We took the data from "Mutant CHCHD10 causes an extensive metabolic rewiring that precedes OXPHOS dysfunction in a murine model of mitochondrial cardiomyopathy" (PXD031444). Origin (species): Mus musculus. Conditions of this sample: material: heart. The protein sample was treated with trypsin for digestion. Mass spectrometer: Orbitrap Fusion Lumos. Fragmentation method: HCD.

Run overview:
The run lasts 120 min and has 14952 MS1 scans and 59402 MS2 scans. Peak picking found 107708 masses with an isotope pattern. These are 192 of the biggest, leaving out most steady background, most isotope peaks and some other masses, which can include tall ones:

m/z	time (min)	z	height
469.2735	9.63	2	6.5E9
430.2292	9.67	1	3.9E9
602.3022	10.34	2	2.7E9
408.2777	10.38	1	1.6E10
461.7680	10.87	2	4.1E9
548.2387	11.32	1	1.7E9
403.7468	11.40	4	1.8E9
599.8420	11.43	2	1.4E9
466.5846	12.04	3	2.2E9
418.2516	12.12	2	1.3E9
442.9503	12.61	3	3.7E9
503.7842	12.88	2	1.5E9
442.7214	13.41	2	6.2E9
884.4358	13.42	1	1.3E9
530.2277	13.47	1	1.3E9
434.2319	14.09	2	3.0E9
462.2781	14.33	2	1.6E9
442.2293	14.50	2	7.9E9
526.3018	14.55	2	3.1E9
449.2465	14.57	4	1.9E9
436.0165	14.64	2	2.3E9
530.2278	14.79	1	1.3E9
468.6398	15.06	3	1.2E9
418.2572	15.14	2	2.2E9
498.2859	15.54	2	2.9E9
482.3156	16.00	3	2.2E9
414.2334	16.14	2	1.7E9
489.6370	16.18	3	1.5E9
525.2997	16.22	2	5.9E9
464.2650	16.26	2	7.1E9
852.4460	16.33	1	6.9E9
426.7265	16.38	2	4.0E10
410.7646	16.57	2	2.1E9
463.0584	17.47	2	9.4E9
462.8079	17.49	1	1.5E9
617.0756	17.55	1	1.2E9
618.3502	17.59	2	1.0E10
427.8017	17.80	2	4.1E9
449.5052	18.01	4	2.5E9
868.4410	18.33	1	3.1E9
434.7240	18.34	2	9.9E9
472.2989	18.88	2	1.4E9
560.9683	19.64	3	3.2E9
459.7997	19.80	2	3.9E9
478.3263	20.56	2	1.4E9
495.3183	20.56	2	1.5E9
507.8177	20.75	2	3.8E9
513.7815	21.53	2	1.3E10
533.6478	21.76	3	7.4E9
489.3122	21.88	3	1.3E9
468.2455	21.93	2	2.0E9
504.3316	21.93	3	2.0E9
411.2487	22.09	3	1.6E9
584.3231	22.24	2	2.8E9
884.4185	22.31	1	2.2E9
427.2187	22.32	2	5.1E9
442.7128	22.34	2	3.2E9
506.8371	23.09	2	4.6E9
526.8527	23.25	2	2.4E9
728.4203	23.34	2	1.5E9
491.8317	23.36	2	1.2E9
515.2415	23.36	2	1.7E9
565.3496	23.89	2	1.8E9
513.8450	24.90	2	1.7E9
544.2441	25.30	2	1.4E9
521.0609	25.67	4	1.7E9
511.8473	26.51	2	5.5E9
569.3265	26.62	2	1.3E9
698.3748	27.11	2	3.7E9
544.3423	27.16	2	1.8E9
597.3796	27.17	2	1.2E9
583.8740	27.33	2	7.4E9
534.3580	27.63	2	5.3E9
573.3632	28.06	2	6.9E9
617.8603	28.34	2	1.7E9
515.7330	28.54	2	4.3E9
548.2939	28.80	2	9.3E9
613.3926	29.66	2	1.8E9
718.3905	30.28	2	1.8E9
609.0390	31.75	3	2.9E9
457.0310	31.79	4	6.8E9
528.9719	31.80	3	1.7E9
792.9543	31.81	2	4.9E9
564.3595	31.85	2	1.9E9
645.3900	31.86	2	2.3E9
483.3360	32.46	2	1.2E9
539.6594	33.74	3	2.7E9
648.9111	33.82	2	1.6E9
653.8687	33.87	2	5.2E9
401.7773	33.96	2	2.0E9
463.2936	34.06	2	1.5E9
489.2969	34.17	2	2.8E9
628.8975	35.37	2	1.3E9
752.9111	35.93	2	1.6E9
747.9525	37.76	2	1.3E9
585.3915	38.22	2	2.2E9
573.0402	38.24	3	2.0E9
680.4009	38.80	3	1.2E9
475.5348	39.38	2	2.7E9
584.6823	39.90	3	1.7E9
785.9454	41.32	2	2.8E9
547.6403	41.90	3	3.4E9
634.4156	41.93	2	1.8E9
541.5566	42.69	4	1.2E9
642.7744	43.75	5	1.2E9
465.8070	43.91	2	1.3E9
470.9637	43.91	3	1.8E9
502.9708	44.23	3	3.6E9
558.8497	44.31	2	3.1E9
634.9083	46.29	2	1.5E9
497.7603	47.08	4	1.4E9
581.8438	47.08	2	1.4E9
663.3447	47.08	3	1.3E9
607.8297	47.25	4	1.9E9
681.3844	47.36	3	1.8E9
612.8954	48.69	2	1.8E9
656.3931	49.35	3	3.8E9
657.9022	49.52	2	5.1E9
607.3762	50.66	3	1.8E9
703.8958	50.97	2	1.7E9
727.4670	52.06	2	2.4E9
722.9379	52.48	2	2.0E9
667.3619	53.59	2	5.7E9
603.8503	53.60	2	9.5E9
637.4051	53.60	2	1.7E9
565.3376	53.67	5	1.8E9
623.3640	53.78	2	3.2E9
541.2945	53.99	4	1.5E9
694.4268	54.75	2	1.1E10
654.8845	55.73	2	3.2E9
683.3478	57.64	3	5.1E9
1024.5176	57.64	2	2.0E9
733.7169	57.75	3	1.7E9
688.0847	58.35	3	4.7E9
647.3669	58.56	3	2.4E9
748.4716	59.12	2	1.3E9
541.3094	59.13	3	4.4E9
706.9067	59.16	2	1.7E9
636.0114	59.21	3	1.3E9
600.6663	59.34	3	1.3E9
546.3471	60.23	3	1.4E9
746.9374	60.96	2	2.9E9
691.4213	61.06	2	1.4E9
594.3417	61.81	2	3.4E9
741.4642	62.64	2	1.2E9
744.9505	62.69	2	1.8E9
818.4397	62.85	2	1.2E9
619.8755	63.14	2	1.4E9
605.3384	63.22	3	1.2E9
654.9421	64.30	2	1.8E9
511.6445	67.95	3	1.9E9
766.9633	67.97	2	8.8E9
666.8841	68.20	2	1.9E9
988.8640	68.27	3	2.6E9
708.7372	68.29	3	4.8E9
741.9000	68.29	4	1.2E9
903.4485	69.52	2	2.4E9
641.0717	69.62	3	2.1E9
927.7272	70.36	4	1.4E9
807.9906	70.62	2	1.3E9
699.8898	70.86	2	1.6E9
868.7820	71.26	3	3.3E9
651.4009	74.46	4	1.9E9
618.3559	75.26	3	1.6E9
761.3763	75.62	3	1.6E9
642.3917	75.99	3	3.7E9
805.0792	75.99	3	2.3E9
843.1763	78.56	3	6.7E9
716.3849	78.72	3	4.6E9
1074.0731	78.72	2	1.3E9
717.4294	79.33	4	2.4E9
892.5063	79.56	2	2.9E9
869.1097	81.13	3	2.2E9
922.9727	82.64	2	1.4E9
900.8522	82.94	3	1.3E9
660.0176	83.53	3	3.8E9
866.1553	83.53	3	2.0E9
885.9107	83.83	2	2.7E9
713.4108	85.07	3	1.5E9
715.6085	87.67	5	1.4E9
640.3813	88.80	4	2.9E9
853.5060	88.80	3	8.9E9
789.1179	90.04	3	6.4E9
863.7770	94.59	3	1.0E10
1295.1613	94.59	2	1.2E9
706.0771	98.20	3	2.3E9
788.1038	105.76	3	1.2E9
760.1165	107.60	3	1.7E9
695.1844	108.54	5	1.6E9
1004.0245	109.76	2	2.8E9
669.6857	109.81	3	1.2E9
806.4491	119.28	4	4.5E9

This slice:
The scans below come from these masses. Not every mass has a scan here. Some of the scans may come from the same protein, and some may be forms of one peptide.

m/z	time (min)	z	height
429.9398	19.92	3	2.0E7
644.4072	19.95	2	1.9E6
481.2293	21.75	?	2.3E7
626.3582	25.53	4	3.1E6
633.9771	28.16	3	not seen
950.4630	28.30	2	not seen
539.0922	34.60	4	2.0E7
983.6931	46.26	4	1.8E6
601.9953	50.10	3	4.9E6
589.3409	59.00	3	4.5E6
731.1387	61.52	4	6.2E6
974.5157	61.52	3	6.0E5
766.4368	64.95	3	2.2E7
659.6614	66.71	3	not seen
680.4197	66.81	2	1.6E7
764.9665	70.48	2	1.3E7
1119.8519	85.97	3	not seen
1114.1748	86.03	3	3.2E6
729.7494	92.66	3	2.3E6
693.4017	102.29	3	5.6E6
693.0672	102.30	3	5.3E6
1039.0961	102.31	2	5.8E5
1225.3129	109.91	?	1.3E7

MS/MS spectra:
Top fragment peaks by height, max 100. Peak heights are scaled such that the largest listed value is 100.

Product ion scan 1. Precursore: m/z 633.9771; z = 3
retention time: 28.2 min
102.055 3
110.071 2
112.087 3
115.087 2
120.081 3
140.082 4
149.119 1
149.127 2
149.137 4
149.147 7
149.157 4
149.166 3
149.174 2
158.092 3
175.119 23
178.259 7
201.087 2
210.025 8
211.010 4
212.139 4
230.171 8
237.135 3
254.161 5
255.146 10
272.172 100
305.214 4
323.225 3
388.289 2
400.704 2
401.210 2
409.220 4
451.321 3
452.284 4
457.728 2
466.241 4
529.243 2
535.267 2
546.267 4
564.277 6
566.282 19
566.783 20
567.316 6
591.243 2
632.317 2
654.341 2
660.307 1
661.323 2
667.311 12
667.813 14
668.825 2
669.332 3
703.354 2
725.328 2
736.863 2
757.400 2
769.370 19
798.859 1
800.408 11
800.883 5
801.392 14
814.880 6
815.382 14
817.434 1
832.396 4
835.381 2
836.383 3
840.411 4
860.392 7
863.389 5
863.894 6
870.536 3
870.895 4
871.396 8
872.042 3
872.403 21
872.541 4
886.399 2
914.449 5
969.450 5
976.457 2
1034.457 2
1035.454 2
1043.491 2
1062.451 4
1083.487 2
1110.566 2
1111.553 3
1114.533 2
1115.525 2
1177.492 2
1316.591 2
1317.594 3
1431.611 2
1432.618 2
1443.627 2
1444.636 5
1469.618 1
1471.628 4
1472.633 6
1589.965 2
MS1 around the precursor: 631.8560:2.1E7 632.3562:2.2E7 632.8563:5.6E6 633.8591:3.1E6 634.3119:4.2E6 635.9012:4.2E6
Best hit: (+304.21)-FDSDAENPRYEPR - 0.99
Matched peaks:
175.119 → y1
272.172 → y2
401.210 → y3
564.277 → y4
817.434 → y6
409.220 → y6++
466.241 → y7++
566.282 → y9++
667.311 → y11++
452.284 → b1
567.316 → b2
654.341 → b3
769.370 → b4
840.411 → b5
969.450 → b6
1083.487 → b7
668.825 → b9++
814.880 → b11++
158.092 → y1-NH3
254.161 → y2-H2O
255.146 → y2-NH3
546.267 → y4-H2O
703.354 → y5-NH3
800.408 → y6-NH3
400.704 → y6-NH3++
914.449 → y7-NH3
457.728 → y7-NH3++
1043.491 → y8-NH3
1114.533 → y9-NH3
1316.591 → y11-NH3
1431.611 → y12-NH3
660.307 → b9-NH3++
201.087 → AE internal
102.055 → Imm-E
112.087 → Imm-R-NH3
120.081 → Imm-F
305.214 → tag ion
566.783 → y9++ 13C
667.813 → y11++ 13C
1317.594 → y11-NH3 13C
1432.618 → y12-NH3 13C

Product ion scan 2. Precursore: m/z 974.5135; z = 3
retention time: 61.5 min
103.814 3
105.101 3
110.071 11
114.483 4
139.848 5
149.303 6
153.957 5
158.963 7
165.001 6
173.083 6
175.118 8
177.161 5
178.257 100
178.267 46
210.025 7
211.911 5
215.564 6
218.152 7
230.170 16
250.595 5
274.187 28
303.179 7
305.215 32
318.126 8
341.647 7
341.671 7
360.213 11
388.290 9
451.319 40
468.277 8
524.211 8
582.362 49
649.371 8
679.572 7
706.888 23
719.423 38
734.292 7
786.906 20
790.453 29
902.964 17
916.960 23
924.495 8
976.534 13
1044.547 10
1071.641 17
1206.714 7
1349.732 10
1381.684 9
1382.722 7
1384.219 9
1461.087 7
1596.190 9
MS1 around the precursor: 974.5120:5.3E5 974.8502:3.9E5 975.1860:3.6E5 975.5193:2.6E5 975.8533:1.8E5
Best hit: (+304.21)-YGNK(+304.21)PEDC(+57.02)PYLWAHMK(+304.21) - 0.99
Matched peaks:
451.319 → y1
582.362 → y2
719.423 → y3
360.213 → y3++
790.453 → y4
976.534 → y5
1349.732 → y8
468.277 → b1
1071.641 → b4
649.371 → b6++
706.888 → b7++
786.906 → b8++
916.960 → b10++
110.071 → Imm-H
305.215 → tag ion

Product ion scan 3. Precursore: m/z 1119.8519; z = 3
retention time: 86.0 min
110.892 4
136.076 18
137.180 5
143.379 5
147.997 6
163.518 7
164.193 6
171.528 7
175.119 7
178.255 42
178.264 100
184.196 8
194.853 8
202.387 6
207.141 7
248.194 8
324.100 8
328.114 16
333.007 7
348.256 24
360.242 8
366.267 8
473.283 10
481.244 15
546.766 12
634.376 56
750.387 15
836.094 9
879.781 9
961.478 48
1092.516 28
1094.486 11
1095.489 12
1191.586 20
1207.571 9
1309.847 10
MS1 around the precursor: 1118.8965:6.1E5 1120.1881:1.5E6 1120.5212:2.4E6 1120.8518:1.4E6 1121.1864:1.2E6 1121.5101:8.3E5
Best hit: (+304.21)-TLDPDDM(+15.99)VYC(+57.02)GVYDNALDNDNYNLAR as its M+1 isotope - 0.85
Matched peaks:
175.119 → y1
473.283 → y4
750.387 → y6
1094.486 → y9
634.376 → b3
961.478 → b6
1207.571 → b8
328.114 → DPD internal
136.076 → Imm-Y
1095.489 → y9 13C

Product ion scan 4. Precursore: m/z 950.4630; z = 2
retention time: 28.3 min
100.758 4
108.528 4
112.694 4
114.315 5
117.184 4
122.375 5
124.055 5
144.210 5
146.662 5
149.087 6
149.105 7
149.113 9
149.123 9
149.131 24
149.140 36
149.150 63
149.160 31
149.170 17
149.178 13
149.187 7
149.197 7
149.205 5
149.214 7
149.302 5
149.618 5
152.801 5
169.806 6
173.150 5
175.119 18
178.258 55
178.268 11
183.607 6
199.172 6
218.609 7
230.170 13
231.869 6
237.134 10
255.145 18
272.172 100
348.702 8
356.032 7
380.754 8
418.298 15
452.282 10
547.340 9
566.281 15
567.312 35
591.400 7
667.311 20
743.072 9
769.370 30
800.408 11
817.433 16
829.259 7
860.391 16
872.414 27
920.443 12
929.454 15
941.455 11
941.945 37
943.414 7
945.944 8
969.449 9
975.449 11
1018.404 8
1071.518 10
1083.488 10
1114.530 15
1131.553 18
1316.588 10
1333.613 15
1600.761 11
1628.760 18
The same neutral mass as scan 1, in a different charge state and at about the same time. Recurring here: that scan's b4, b6, b7, y1, y2, y6, y9++ and y11++.
Best hit: (+304.21)-FDSDAENPRYEPR - 0.99
Matched peaks:
175.119 → y1
272.172 → y2
817.433 → y6
1131.553 → y9
566.281 → y9++
1333.613 → y11
667.311 → y11++
452.282 → b1
567.312 → b2
769.370 → b4
969.449 → b6
1083.488 → b7
1628.760 → b11
255.145 → y2-NH3
800.408 → y6-NH3
1114.530 → y9-NH3
1316.588 → y11-NH3
1600.761 → a11
941.455 → precursor-H2O++
941.945 → precursor-NH3++

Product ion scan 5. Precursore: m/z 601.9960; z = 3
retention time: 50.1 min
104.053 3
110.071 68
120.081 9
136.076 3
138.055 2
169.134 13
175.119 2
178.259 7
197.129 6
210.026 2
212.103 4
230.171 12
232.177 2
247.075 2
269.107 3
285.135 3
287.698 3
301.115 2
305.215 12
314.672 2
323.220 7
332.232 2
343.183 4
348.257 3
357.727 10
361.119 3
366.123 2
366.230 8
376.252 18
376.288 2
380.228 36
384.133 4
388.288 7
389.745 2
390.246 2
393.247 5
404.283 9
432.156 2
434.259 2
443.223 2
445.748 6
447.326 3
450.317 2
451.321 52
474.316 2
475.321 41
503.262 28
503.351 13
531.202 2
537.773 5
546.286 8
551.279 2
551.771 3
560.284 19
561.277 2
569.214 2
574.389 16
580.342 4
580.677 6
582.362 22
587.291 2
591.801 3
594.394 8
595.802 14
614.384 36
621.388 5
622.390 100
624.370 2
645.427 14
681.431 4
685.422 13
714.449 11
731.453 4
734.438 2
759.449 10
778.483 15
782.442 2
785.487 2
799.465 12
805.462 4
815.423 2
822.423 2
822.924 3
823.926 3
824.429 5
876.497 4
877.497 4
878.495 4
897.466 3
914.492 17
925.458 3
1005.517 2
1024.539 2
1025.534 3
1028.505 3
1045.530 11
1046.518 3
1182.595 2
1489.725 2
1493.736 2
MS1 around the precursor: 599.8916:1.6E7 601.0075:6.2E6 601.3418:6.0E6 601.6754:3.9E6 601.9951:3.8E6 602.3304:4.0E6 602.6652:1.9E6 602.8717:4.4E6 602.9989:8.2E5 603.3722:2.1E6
Best hit: (+304.21)-AVFHMDNAYK(+304.21) - 0.99
Matched peaks:
451.321 → y1
614.384 → y2
685.422 → y3
799.465 → y4
914.492 → y5
1045.530 → y6
1182.595 → y7
591.801 → y7++
376.252 → b1
475.321 → b2
622.390 → b3
759.449 → b4
380.228 → b4++
445.748 → b5++
1005.517 → b6
503.262 → b6++
560.284 → b7++
595.802 → b8++
782.442 → y4-NH3
897.466 → y5-NH3
1028.505 → y6-NH3
551.279 → b7-H2O++
551.771 → b7-NH3++
587.291 → b8-NH3++
348.257 → a1
447.326 → a2
594.394 → a3
731.453 → a4
247.075 → MD internal
269.107 → HM internal
285.135 → FH internal
301.115 → DNA internal
361.119 → MDN internal
384.133 → HMD internal
432.156 → MDNA internal
531.202 → FHMD internal
104.053 → Imm-M
110.071 → Imm-H
120.081 → Imm-F
136.076 → Imm-Y
305.215 → tag ion

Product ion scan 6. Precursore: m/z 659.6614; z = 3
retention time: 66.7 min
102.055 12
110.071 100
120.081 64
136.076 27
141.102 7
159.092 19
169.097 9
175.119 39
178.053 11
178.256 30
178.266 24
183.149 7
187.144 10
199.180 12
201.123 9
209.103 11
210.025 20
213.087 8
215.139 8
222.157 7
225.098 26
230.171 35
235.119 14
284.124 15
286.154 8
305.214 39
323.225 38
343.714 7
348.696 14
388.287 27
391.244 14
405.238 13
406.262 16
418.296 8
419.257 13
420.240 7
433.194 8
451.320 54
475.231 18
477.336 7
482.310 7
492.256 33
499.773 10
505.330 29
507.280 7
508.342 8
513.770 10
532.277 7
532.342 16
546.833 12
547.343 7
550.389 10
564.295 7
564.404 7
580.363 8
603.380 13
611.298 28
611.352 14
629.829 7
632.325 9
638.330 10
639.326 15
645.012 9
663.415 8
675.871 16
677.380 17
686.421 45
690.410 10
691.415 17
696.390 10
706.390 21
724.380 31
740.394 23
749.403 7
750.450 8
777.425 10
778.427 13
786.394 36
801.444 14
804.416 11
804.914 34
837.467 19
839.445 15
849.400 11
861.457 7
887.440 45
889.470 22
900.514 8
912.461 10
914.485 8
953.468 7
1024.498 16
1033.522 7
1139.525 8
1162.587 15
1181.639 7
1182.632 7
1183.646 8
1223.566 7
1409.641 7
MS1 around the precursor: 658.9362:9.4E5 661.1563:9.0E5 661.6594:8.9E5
Best hit: (+304.21)-TVWM(+15.99)DHTFFPGYR - 0.99
Matched peaks:
175.119 → y1
492.256 → y4
639.326 → y5
786.394 → y6
887.440 → y7
1024.498 → y8
1139.525 → y9
406.262 → b1
505.330 → b2
691.415 → b3
953.468 → b5
475.231 → y4-NH3
889.470 → b5-CH4SO
477.336 → a2
663.415 → a3
638.330 → precursor-CH4SO+++
110.071 → Imm-H
120.081 → Imm-F
136.076 → Imm-Y
159.092 → Imm-W
305.214 → tag ion

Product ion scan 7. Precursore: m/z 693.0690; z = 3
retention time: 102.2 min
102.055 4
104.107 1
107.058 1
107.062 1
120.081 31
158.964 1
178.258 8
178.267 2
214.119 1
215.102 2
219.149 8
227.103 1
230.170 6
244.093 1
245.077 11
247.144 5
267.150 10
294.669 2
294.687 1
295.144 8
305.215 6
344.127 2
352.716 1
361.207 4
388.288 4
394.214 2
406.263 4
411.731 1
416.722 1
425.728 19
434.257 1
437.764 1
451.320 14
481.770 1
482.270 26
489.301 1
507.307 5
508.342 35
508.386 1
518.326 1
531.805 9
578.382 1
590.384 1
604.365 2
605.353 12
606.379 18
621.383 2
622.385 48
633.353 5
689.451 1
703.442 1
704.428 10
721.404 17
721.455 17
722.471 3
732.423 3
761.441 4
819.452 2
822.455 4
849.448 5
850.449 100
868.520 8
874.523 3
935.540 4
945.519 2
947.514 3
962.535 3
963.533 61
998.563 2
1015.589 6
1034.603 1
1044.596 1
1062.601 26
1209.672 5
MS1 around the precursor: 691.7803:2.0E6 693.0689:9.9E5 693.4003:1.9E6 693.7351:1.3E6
Best hit: (+304.21)-TTVDELVFFVNGK(+304.21) - 0.99
Matched peaks:
451.320 → y1
508.342 → y2
622.385 → y3
721.455 → y4
868.520 → y5
1015.589 → y6
406.263 → b1
507.307 → b2
606.379 → b3
721.404 → b4
850.449 → b5
963.533 → b6
1062.601 → b7
1209.672 → b8
605.353 → y3-NH3
703.442 → y4-H2O
704.428 → y4-NH3
352.716 → y4-NH3++
998.563 → y6-NH3
489.301 → b2-H2O
945.519 → b6-H2O
1044.596 → b7-H2O
578.382 → a3
822.455 → a5
935.540 → a6
1034.603 → a7
214.119 → VN internal
215.102 → VD internal
219.149 → VF-CO internal
245.077 → DE internal
247.144 → VF internal
267.150 → FF-CO internal
295.144 → FF internal
394.214 → VFF internal
102.055 → Imm-E
120.081 → Imm-F
305.215 → tag ion

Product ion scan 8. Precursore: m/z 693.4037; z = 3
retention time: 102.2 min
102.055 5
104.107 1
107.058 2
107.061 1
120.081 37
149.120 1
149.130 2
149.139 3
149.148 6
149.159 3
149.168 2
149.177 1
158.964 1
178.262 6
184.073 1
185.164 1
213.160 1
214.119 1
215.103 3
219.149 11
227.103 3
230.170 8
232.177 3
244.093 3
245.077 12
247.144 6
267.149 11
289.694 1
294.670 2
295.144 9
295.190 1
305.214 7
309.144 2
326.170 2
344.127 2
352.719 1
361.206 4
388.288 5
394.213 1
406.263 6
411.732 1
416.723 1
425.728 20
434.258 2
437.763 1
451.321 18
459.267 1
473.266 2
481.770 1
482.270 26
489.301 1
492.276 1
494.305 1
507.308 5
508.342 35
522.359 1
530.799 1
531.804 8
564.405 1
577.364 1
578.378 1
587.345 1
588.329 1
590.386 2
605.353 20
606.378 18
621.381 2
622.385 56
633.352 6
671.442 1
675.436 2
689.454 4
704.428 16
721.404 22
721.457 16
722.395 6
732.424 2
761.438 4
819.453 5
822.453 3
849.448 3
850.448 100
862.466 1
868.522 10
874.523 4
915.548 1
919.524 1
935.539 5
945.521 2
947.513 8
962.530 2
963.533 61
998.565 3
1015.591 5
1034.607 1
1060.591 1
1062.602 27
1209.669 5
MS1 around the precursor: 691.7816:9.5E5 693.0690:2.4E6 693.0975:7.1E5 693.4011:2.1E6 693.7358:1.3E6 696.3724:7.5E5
Best hit: (+304.21)-TTVDELVFFVNGK(+304.21) as its M+1 isotope - 0.99
Matched peaks:
451.321 → y1
508.342 → y2
622.385 → y3
721.457 → y4
868.522 → y5
1015.591 → y6
406.263 → b1
507.308 → b2
606.378 → b3
721.404 → b4
850.448 → b5
963.533 → b6
1062.602 → b7
1209.669 → b8
605.353 → y3-NH3
704.428 → y4-NH3
352.719 → y4-NH3++
998.565 → y6-NH3
489.301 → b2-H2O
945.521 → b6-H2O
578.378 → a3
822.453 → a5
935.539 → a6
1034.607 → a7
185.164 → LV-CO internal
213.160 → LV internal
214.119 → VN internal
215.103 → VD internal
219.149 → VF-CO internal
245.077 → DE internal
247.144 → VF internal
267.149 → FF-CO internal
295.144 → FF internal
394.213 → VFF internal
102.055 → Imm-E
120.081 → Imm-F
305.214 → tag ion

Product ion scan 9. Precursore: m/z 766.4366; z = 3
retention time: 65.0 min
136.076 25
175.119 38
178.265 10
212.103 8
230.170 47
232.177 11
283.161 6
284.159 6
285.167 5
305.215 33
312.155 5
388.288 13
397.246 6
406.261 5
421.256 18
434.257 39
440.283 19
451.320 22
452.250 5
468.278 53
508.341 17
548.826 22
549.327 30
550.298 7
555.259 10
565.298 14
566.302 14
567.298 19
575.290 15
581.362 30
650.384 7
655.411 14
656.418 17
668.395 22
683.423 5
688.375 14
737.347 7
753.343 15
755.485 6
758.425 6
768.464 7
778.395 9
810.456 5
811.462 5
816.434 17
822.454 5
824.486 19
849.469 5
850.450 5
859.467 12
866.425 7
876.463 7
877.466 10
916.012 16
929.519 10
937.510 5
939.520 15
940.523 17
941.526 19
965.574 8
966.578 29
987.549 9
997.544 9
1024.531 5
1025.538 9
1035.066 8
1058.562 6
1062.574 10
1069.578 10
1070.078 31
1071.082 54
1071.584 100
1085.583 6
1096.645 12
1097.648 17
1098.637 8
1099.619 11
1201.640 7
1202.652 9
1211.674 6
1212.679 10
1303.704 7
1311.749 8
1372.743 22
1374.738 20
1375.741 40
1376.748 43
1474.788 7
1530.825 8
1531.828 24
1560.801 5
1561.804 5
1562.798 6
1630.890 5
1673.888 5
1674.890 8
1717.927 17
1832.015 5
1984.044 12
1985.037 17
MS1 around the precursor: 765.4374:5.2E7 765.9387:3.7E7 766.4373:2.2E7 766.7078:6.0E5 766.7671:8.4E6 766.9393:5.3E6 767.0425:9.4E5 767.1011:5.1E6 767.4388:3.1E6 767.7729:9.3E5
Best hit: (+304.21)-YISVGYVDNK(+304.21)EFVR - 0.90
Matched peaks:
175.119 → y1
421.256 → y3
550.298 → y4
1096.645 → y6
548.826 → y6++
1211.674 → y7
1530.825 → y10
468.278 → b1
581.362 → b2
668.395 → b3
824.486 → b5
987.549 → b6
1201.640 → b8
965.574 → y5-NH3
850.450 → y12-NH3++
650.384 → b3-H2O
440.283 → a1
136.076 → Imm-Y
305.215 → tag ion
549.327 → y6++ 13C
1097.648 → y6 13C
1202.652 → b8 13C

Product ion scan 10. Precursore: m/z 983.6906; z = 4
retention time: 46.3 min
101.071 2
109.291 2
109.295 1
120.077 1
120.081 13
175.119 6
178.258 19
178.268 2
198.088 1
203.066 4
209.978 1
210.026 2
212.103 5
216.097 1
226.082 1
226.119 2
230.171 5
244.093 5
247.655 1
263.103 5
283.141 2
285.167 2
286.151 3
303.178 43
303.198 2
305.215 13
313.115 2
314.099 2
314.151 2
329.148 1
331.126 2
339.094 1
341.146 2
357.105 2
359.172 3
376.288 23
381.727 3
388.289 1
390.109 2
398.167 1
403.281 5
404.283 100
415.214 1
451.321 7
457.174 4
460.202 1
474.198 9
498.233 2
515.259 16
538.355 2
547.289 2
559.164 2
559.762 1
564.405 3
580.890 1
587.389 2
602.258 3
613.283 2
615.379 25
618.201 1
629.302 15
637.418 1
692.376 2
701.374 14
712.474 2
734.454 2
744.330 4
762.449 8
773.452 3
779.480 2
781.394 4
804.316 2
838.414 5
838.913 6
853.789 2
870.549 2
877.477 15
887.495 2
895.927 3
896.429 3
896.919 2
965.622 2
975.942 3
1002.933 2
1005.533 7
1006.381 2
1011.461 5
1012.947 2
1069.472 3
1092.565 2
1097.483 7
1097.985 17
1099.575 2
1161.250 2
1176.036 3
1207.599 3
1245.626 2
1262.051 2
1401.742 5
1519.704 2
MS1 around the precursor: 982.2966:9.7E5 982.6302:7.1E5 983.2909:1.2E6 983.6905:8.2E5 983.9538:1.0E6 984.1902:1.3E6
Best hit: (+304.21)-VPNFDQSDSDGDGVGDAC(+57.02)DNC(+57.02)PQK(+304.21)DNPDQR as its M+1 isotope - 0.75
Matched peaks:
175.119 → y1
303.178 → y2
515.259 → y4
629.302 → y5
744.330 → y6
1401.742 → y9
701.374 → y9++
781.394 → y10++
838.414 → y11++
895.927 → y12++
975.942 → y13++
1011.461 → y14++
1097.483 → y16++
404.283 → b1
615.379 → b3
762.449 → b4
877.477 → b5
1005.533 → b6
1092.565 → b7
1207.599 → b8
285.167 → y2-H2O
286.151 → y2-NH3
498.233 → y4-NH3
692.376 → y9-H2O++
376.288 → a1
587.389 → a3
734.454 → a4
198.088 → QS-H2O internal
203.066 → SD internal
212.103 → PN internal
216.097 → QS internal
226.119 → PQ internal
244.093 → DQ internal
263.103 → FD internal
313.115 → DQS-H2O internal
329.148 → GDGV internal
331.126 → DQS internal
341.146 → PDQ internal
359.172 → PNF internal
390.109 → C(+57.02)DN internal
474.198 → PNFD internal
602.258 → PNFDQ internal
773.452 → PQK(+304.21)D internal
887.495 → PQK(+304.21)DN internal
101.071 → Imm-Q
120.081 → Imm-F
305.215 → tag ion
838.913 → y11++ 13C
896.429 → y12++ 13C
1097.985 → y16++ 13C

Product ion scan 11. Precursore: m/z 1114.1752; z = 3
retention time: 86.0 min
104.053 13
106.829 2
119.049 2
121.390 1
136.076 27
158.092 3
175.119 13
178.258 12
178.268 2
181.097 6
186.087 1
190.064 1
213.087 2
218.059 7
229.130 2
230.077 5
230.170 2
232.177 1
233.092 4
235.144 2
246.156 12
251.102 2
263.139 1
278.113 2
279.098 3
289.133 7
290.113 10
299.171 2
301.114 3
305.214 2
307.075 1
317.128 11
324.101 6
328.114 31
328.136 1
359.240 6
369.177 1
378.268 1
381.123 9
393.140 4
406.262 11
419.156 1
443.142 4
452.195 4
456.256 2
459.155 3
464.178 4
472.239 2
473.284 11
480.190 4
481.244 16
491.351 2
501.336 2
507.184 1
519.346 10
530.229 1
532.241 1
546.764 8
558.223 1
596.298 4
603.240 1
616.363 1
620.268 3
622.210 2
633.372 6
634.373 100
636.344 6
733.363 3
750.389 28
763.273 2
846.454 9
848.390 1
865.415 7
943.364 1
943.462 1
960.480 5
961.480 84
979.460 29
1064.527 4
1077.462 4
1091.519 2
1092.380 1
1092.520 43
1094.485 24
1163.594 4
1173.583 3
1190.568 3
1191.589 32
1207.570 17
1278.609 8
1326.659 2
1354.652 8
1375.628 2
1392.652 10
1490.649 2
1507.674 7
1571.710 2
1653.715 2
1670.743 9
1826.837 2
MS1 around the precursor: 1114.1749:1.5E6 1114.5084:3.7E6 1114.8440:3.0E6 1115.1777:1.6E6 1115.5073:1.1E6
Best hit: (+304.21)-TLDPDDMVYC(+57.02)GVYDNALDNDNYNLAR - 0.99
Matched peaks:
175.119 → y1
246.156 → y2
359.240 → y3
473.284 → y4
636.344 → y5
750.389 → y6
865.415 → y7
979.460 → y8
1094.485 → y9
1207.570 → y10
1278.609 → y11
1392.652 → y12
1507.674 → y13
1826.837 → y16
406.262 → b1
519.346 → b2
634.373 → b3
846.454 → b5
961.480 → b6
1092.520 → b7
1191.589 → b8
1354.652 → b9
1571.710 → b11
158.092 → y1-NH3
229.130 → y2-NH3
456.256 → y4-NH3
733.363 → y6-NH3
848.390 → y7-NH3
1077.462 → y9-NH3
1375.628 → y12-NH3
1490.649 → y13-NH3
1653.715 → y14-NH3
501.336 → b2-H2O
616.363 → b3-H2O
943.462 → b6-H2O
1173.583 → b8-H2O
378.268 → a1
491.351 → a2
1064.527 → a7
1163.594 → a8
1326.659 → a9
186.087 → NA internal
190.064 → C(+57.02)G-CO internal
213.087 → DP internal
218.059 → C(+57.02)G internal
230.077 → DN internal
235.144 → VY-CO internal
251.102 → YD-CO internal
263.139 → VY internal
278.113 → NY internal
279.098 → YD internal
299.171 → NAL internal
301.114 → DNA internal
317.128 → C(+57.02)GV internal
324.101 → YC(+57.02) internal
328.114 → DPD internal
381.123 → YC(+57.02)G internal
393.140 → YDN internal
443.142 → DPDD internal
459.155 → PDDM internal
464.178 → YDNA internal
480.190 → VYC(+57.02)G internal
507.184 → NDNY internal
558.223 → PDDMV internal
104.053 → Imm-M
136.076 → Imm-Y
305.214 → tag ion

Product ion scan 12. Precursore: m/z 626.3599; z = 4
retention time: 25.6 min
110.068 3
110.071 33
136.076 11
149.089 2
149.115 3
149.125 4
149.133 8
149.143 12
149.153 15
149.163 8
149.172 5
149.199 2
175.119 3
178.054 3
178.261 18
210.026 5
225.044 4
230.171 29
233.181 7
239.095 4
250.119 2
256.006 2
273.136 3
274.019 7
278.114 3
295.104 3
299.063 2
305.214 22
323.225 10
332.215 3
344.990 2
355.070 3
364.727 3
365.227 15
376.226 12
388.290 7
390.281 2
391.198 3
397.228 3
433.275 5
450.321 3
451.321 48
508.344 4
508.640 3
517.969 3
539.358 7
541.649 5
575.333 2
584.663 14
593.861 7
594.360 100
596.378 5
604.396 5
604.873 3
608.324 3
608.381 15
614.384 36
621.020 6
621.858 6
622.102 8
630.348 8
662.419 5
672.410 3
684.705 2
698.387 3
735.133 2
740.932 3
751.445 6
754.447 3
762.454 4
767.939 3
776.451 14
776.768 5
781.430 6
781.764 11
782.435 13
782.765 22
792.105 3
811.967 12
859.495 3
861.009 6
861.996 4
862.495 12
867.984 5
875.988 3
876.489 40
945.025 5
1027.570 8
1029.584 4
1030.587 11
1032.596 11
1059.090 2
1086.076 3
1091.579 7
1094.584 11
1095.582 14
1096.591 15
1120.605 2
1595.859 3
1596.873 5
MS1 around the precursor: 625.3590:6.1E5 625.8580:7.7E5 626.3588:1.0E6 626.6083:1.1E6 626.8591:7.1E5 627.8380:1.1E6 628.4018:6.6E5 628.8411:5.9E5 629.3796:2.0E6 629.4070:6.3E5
Best hit: (+304.21)-RK(+304.21)WEQSGAAEHYK(+304.21) - 0.95
Matched peaks:
451.321 → y1
614.384 → y2
751.445 → y3
376.226 → y3++
604.873 → b4++
740.932 → b7++
776.451 → b8++
517.969 → b8+++
811.967 → b9++
541.649 → b9+++
876.489 → b10++
584.663 → b10+++
945.025 → b11++
630.348 → b11+++
684.705 → b12+++
596.378 → y2-H2O
767.939 → b8-NH3++
867.984 → b10-NH3++
621.858 → precursor-H2O++++
622.102 → precursor-NH3++++
110.071 → Imm-H
136.076 → Imm-Y
305.214 → tag ion

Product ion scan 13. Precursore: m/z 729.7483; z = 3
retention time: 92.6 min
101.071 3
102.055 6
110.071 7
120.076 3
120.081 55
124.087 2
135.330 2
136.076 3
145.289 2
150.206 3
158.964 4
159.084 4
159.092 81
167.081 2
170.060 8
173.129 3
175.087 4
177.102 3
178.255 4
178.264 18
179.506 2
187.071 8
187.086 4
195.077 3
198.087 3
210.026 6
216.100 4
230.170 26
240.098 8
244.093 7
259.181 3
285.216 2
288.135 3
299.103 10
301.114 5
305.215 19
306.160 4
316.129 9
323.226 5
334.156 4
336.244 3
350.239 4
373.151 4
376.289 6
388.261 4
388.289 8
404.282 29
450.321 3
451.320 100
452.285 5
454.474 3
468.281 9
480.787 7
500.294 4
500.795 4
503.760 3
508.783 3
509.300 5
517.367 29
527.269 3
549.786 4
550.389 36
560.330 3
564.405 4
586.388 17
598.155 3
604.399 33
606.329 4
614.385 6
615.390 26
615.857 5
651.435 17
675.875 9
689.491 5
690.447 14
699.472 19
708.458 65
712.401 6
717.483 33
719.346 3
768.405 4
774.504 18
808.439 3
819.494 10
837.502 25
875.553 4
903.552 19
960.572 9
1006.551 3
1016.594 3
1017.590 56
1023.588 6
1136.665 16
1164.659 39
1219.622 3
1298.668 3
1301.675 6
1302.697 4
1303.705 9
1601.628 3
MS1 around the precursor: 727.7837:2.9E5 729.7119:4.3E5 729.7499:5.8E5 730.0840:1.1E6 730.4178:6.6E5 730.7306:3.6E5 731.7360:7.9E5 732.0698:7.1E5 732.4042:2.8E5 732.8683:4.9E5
Best hit: (+304.21)-VLSIGEGGFWEGTVK(+304.21) - 0.99
Matched peaks:
451.320 → y1
550.389 → y2
651.435 → y3
708.458 → y4
837.502 → y5
1023.588 → y6
404.282 → b1
517.367 → b2
604.399 → b3
717.483 → b4
774.504 → b5
903.552 → b6
960.572 → b7
1017.590 → b8
1164.659 → b9
690.447 → y4-H2O
819.494 → y5-H2O
1006.551 → y6-NH3
586.388 → b3-H2O
699.472 → b4-H2O
376.289 → a1
689.491 → a4
875.553 → a6
1136.665 → a9
187.071 → GE internal
244.093 → GEG internal
288.135 → WE-CO internal
301.114 → GEGG internal
306.160 → FW-CO internal
316.129 → WE internal
334.156 → FW internal
373.151 → WEG internal
102.055 → Imm-E
120.081 → Imm-F
159.092 → Imm-W
305.215 → tag ion

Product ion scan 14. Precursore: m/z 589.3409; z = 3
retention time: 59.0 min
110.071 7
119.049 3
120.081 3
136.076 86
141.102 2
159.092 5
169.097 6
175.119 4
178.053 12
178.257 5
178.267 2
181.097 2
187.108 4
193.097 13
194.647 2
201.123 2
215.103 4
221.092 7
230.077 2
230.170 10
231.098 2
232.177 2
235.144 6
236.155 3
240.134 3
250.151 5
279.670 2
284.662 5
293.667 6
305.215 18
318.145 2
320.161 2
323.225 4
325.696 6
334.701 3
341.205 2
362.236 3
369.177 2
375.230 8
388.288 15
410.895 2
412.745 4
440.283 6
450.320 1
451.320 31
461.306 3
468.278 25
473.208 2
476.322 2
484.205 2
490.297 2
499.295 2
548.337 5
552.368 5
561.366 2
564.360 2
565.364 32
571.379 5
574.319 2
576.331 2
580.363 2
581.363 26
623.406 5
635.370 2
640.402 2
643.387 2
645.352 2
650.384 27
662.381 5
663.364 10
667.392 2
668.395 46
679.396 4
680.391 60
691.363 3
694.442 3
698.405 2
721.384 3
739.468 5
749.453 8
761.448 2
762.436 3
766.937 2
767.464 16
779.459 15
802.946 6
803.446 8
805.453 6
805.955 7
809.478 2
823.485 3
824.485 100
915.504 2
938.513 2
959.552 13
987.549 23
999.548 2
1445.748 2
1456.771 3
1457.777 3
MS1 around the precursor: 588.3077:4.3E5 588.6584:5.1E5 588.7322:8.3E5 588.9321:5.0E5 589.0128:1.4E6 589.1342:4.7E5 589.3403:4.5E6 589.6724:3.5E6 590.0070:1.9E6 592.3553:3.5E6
Compared with scan 9, this peptide measures about 531.29 Da lighter. The peaks in common include that scan's b1, b2, b3, b5 and b6. Moved by the same mass: that scan's y6 to 565.364 (y2 here), y7 to 680.391 (y3 here), y10 to 999.548 (y6 here).
Best hit: (+304.21)-YISVGYVDNK(+304.21) - 0.99
Matched peaks:
451.320 → y1
565.364 → y2
680.391 → y3
779.459 → y4
999.548 → y6
468.278 → b1
581.363 → b2
668.395 → b3
767.464 → b4
824.485 → b5
987.549 → b6
548.337 → y2-NH3
662.381 → y3-H2O
663.364 → y3-NH3
761.448 → y4-H2O
762.436 → y4-NH3
650.384 → b3-H2O
749.453 → b4-H2O
440.283 → a1
640.402 → a3
739.468 → a4
959.552 → a6
169.097 → SV-H2O internal
187.108 → SV internal
193.097 → GY-CO internal
201.123 → IS internal
215.103 → VD internal
221.092 → GY internal
230.077 → DN internal
320.161 → VGY internal
136.076 → Imm-Y
305.215 → tag ion

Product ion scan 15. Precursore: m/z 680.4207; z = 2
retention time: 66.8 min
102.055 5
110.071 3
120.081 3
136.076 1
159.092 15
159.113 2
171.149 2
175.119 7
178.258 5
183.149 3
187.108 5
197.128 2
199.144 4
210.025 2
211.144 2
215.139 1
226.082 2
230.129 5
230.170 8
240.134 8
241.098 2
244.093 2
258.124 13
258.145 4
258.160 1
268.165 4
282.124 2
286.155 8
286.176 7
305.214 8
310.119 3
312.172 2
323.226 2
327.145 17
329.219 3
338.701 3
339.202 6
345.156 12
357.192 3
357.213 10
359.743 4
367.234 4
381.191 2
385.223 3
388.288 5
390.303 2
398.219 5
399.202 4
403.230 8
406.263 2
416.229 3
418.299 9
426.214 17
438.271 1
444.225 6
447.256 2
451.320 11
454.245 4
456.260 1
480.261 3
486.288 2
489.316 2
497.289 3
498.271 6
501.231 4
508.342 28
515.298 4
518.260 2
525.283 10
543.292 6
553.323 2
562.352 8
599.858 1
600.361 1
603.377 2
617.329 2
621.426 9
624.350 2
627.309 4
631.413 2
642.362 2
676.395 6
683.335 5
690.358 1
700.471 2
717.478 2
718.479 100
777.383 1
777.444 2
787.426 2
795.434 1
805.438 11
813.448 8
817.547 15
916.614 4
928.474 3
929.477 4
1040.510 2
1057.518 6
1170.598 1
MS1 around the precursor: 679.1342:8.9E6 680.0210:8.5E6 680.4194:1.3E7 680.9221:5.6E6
Best hit: WASVVVPLGK(+304.21) - 0.99
Matched peaks:
451.320 → y1
508.342 → y2
621.426 → y3
718.479 → y4
817.547 → y5
916.614 → y6
258.124 → b2
345.156 → b3
444.225 → b4
543.292 → b5
642.362 → b6
700.471 → y4-H2O
327.145 → b3-H2O
426.214 → b4-H2O
525.283 → b5-H2O
624.350 → b6-H2O
230.129 → a2
416.229 → a4
515.298 → a5
159.113 → SV-CO internal
171.149 → VV-CO internal
183.149 → PL-CO internal
187.108 → SV internal
197.128 → VP internal
199.144 → VV internal
211.144 → PL internal
240.134 → ASV-H2O internal
258.145 → ASV internal
268.165 → PLG internal
286.176 → SVV internal
357.213 → ASVV internal
367.234 → VPLG internal
159.092 → Imm-W
305.214 → tag ion

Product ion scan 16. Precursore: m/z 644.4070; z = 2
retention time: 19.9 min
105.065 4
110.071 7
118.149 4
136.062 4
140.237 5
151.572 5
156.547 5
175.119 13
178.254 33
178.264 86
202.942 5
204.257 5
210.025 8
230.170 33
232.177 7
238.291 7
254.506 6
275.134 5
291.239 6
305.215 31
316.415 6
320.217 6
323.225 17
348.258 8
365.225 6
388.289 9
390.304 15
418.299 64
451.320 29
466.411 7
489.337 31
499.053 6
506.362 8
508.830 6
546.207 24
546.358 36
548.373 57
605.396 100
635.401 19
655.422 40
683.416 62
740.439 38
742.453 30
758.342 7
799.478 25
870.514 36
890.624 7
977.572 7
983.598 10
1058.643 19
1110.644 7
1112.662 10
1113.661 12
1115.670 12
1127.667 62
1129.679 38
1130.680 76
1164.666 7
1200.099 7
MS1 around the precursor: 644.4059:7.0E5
Best hit: (+304.21)-LAGHGPK(+304.21) - 0.99
Matched peaks:
451.320 → y1
548.373 → y2
605.396 → y3
742.453 → y4
799.478 → y5
870.514 → y6
418.299 → b1
489.337 → b2
546.358 → b3
683.416 → b4
740.439 → b5
390.304 → a1
655.422 → a4
635.401 → precursor-H2O++
110.071 → Imm-H
305.215 → tag ion

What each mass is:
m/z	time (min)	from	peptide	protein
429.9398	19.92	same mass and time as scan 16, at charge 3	(+304.21)-LAGHGPK(+304.21)	Agl
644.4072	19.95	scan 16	(+304.21)-LAGHGPK(+304.21)	Agl
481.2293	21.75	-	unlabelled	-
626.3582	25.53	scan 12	(+304.21)-RK(+304.21)WEQSGAAEHYK(+304.21)	H2-D1
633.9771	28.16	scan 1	(+304.21)-FDSDAENPRYEPR	H2-D1 (or a close relative)
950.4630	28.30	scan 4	(+304.21)-FDSDAENPRYEPR	H2-D1 (or a close relative)
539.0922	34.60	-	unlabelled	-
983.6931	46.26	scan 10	(+304.21)-VPNFDQSDSDGDGVGDAC(+57.02)DNC(+57.02)PQK(+304.21)DNPDQR as its M+1 isotope (uncertain)	Comp, if the peptide is right
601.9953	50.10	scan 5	(+304.21)-AVFHMDNAYK(+304.21)	Xdh
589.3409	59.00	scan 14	(+304.21)-YISVGYVDNK(+304.21)	H2-D1 (or a close relative)
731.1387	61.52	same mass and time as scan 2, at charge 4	(+304.21)-YGNK(+304.21)PEDC(+57.02)PYLWAHMK(+304.21)	Agl
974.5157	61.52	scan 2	(+304.21)-YGNK(+304.21)PEDC(+57.02)PYLWAHMK(+304.21)	Agl
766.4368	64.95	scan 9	(+304.21)-YISVGYVDNK(+304.21)EFVR	H2-D1 (or a close relative)
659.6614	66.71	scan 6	(+304.21)-TVWM(+15.99)DHTFFPGYR	Xdh
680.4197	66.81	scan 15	WASVVVPLGK(+304.21)	H2-D1 (or a close relative)
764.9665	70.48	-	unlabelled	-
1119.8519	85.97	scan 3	(+304.21)-TLDPDDM(+15.99)VYC(+57.02)GVYDNALDNDNYNLAR as its M+1 isotope	Agl
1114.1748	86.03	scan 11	(+304.21)-TLDPDDMVYC(+57.02)GVYDNALDNDNYNLAR	Agl
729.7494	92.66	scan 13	(+304.21)-VLSIGEGGFWEGTVK(+304.21)	Shank3
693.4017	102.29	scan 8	(+304.21)-TTVDELVFFVNGK(+304.21) as its M+1 isotope	Xdh
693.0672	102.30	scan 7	(+304.21)-TTVDELVFFVNGK(+304.21)	Xdh
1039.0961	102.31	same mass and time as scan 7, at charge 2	(+304.21)-TTVDELVFFVNGK(+304.21)	Xdh
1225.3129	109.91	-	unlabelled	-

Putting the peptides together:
- Scans 1, 4, 9, 12, 14 and 15: 5 peptides of H-2 class I histocompatibility antigen, D-B alpha chain (H2-D1, P01899). These scans cover residues 46-72, 169-181 and 268-277 of its 362 residues. 4 of the peptides could also come from a close relative.
- Scans 2, 3, 11 and 16: 3 peptides of Glycogen debranching enzyme (Agl, F8VPN4). These scans cover residues 409-415, 495-510 and 1416-1441 of its 1532 residues.
- Scans 5, 6, 7 and 8: 3 peptides of Xanthine dehydrogenase/oxidase (Xdh, Q00519). These scans cover residues 4-16, 384-396 and 884-893 of its 1335 residues.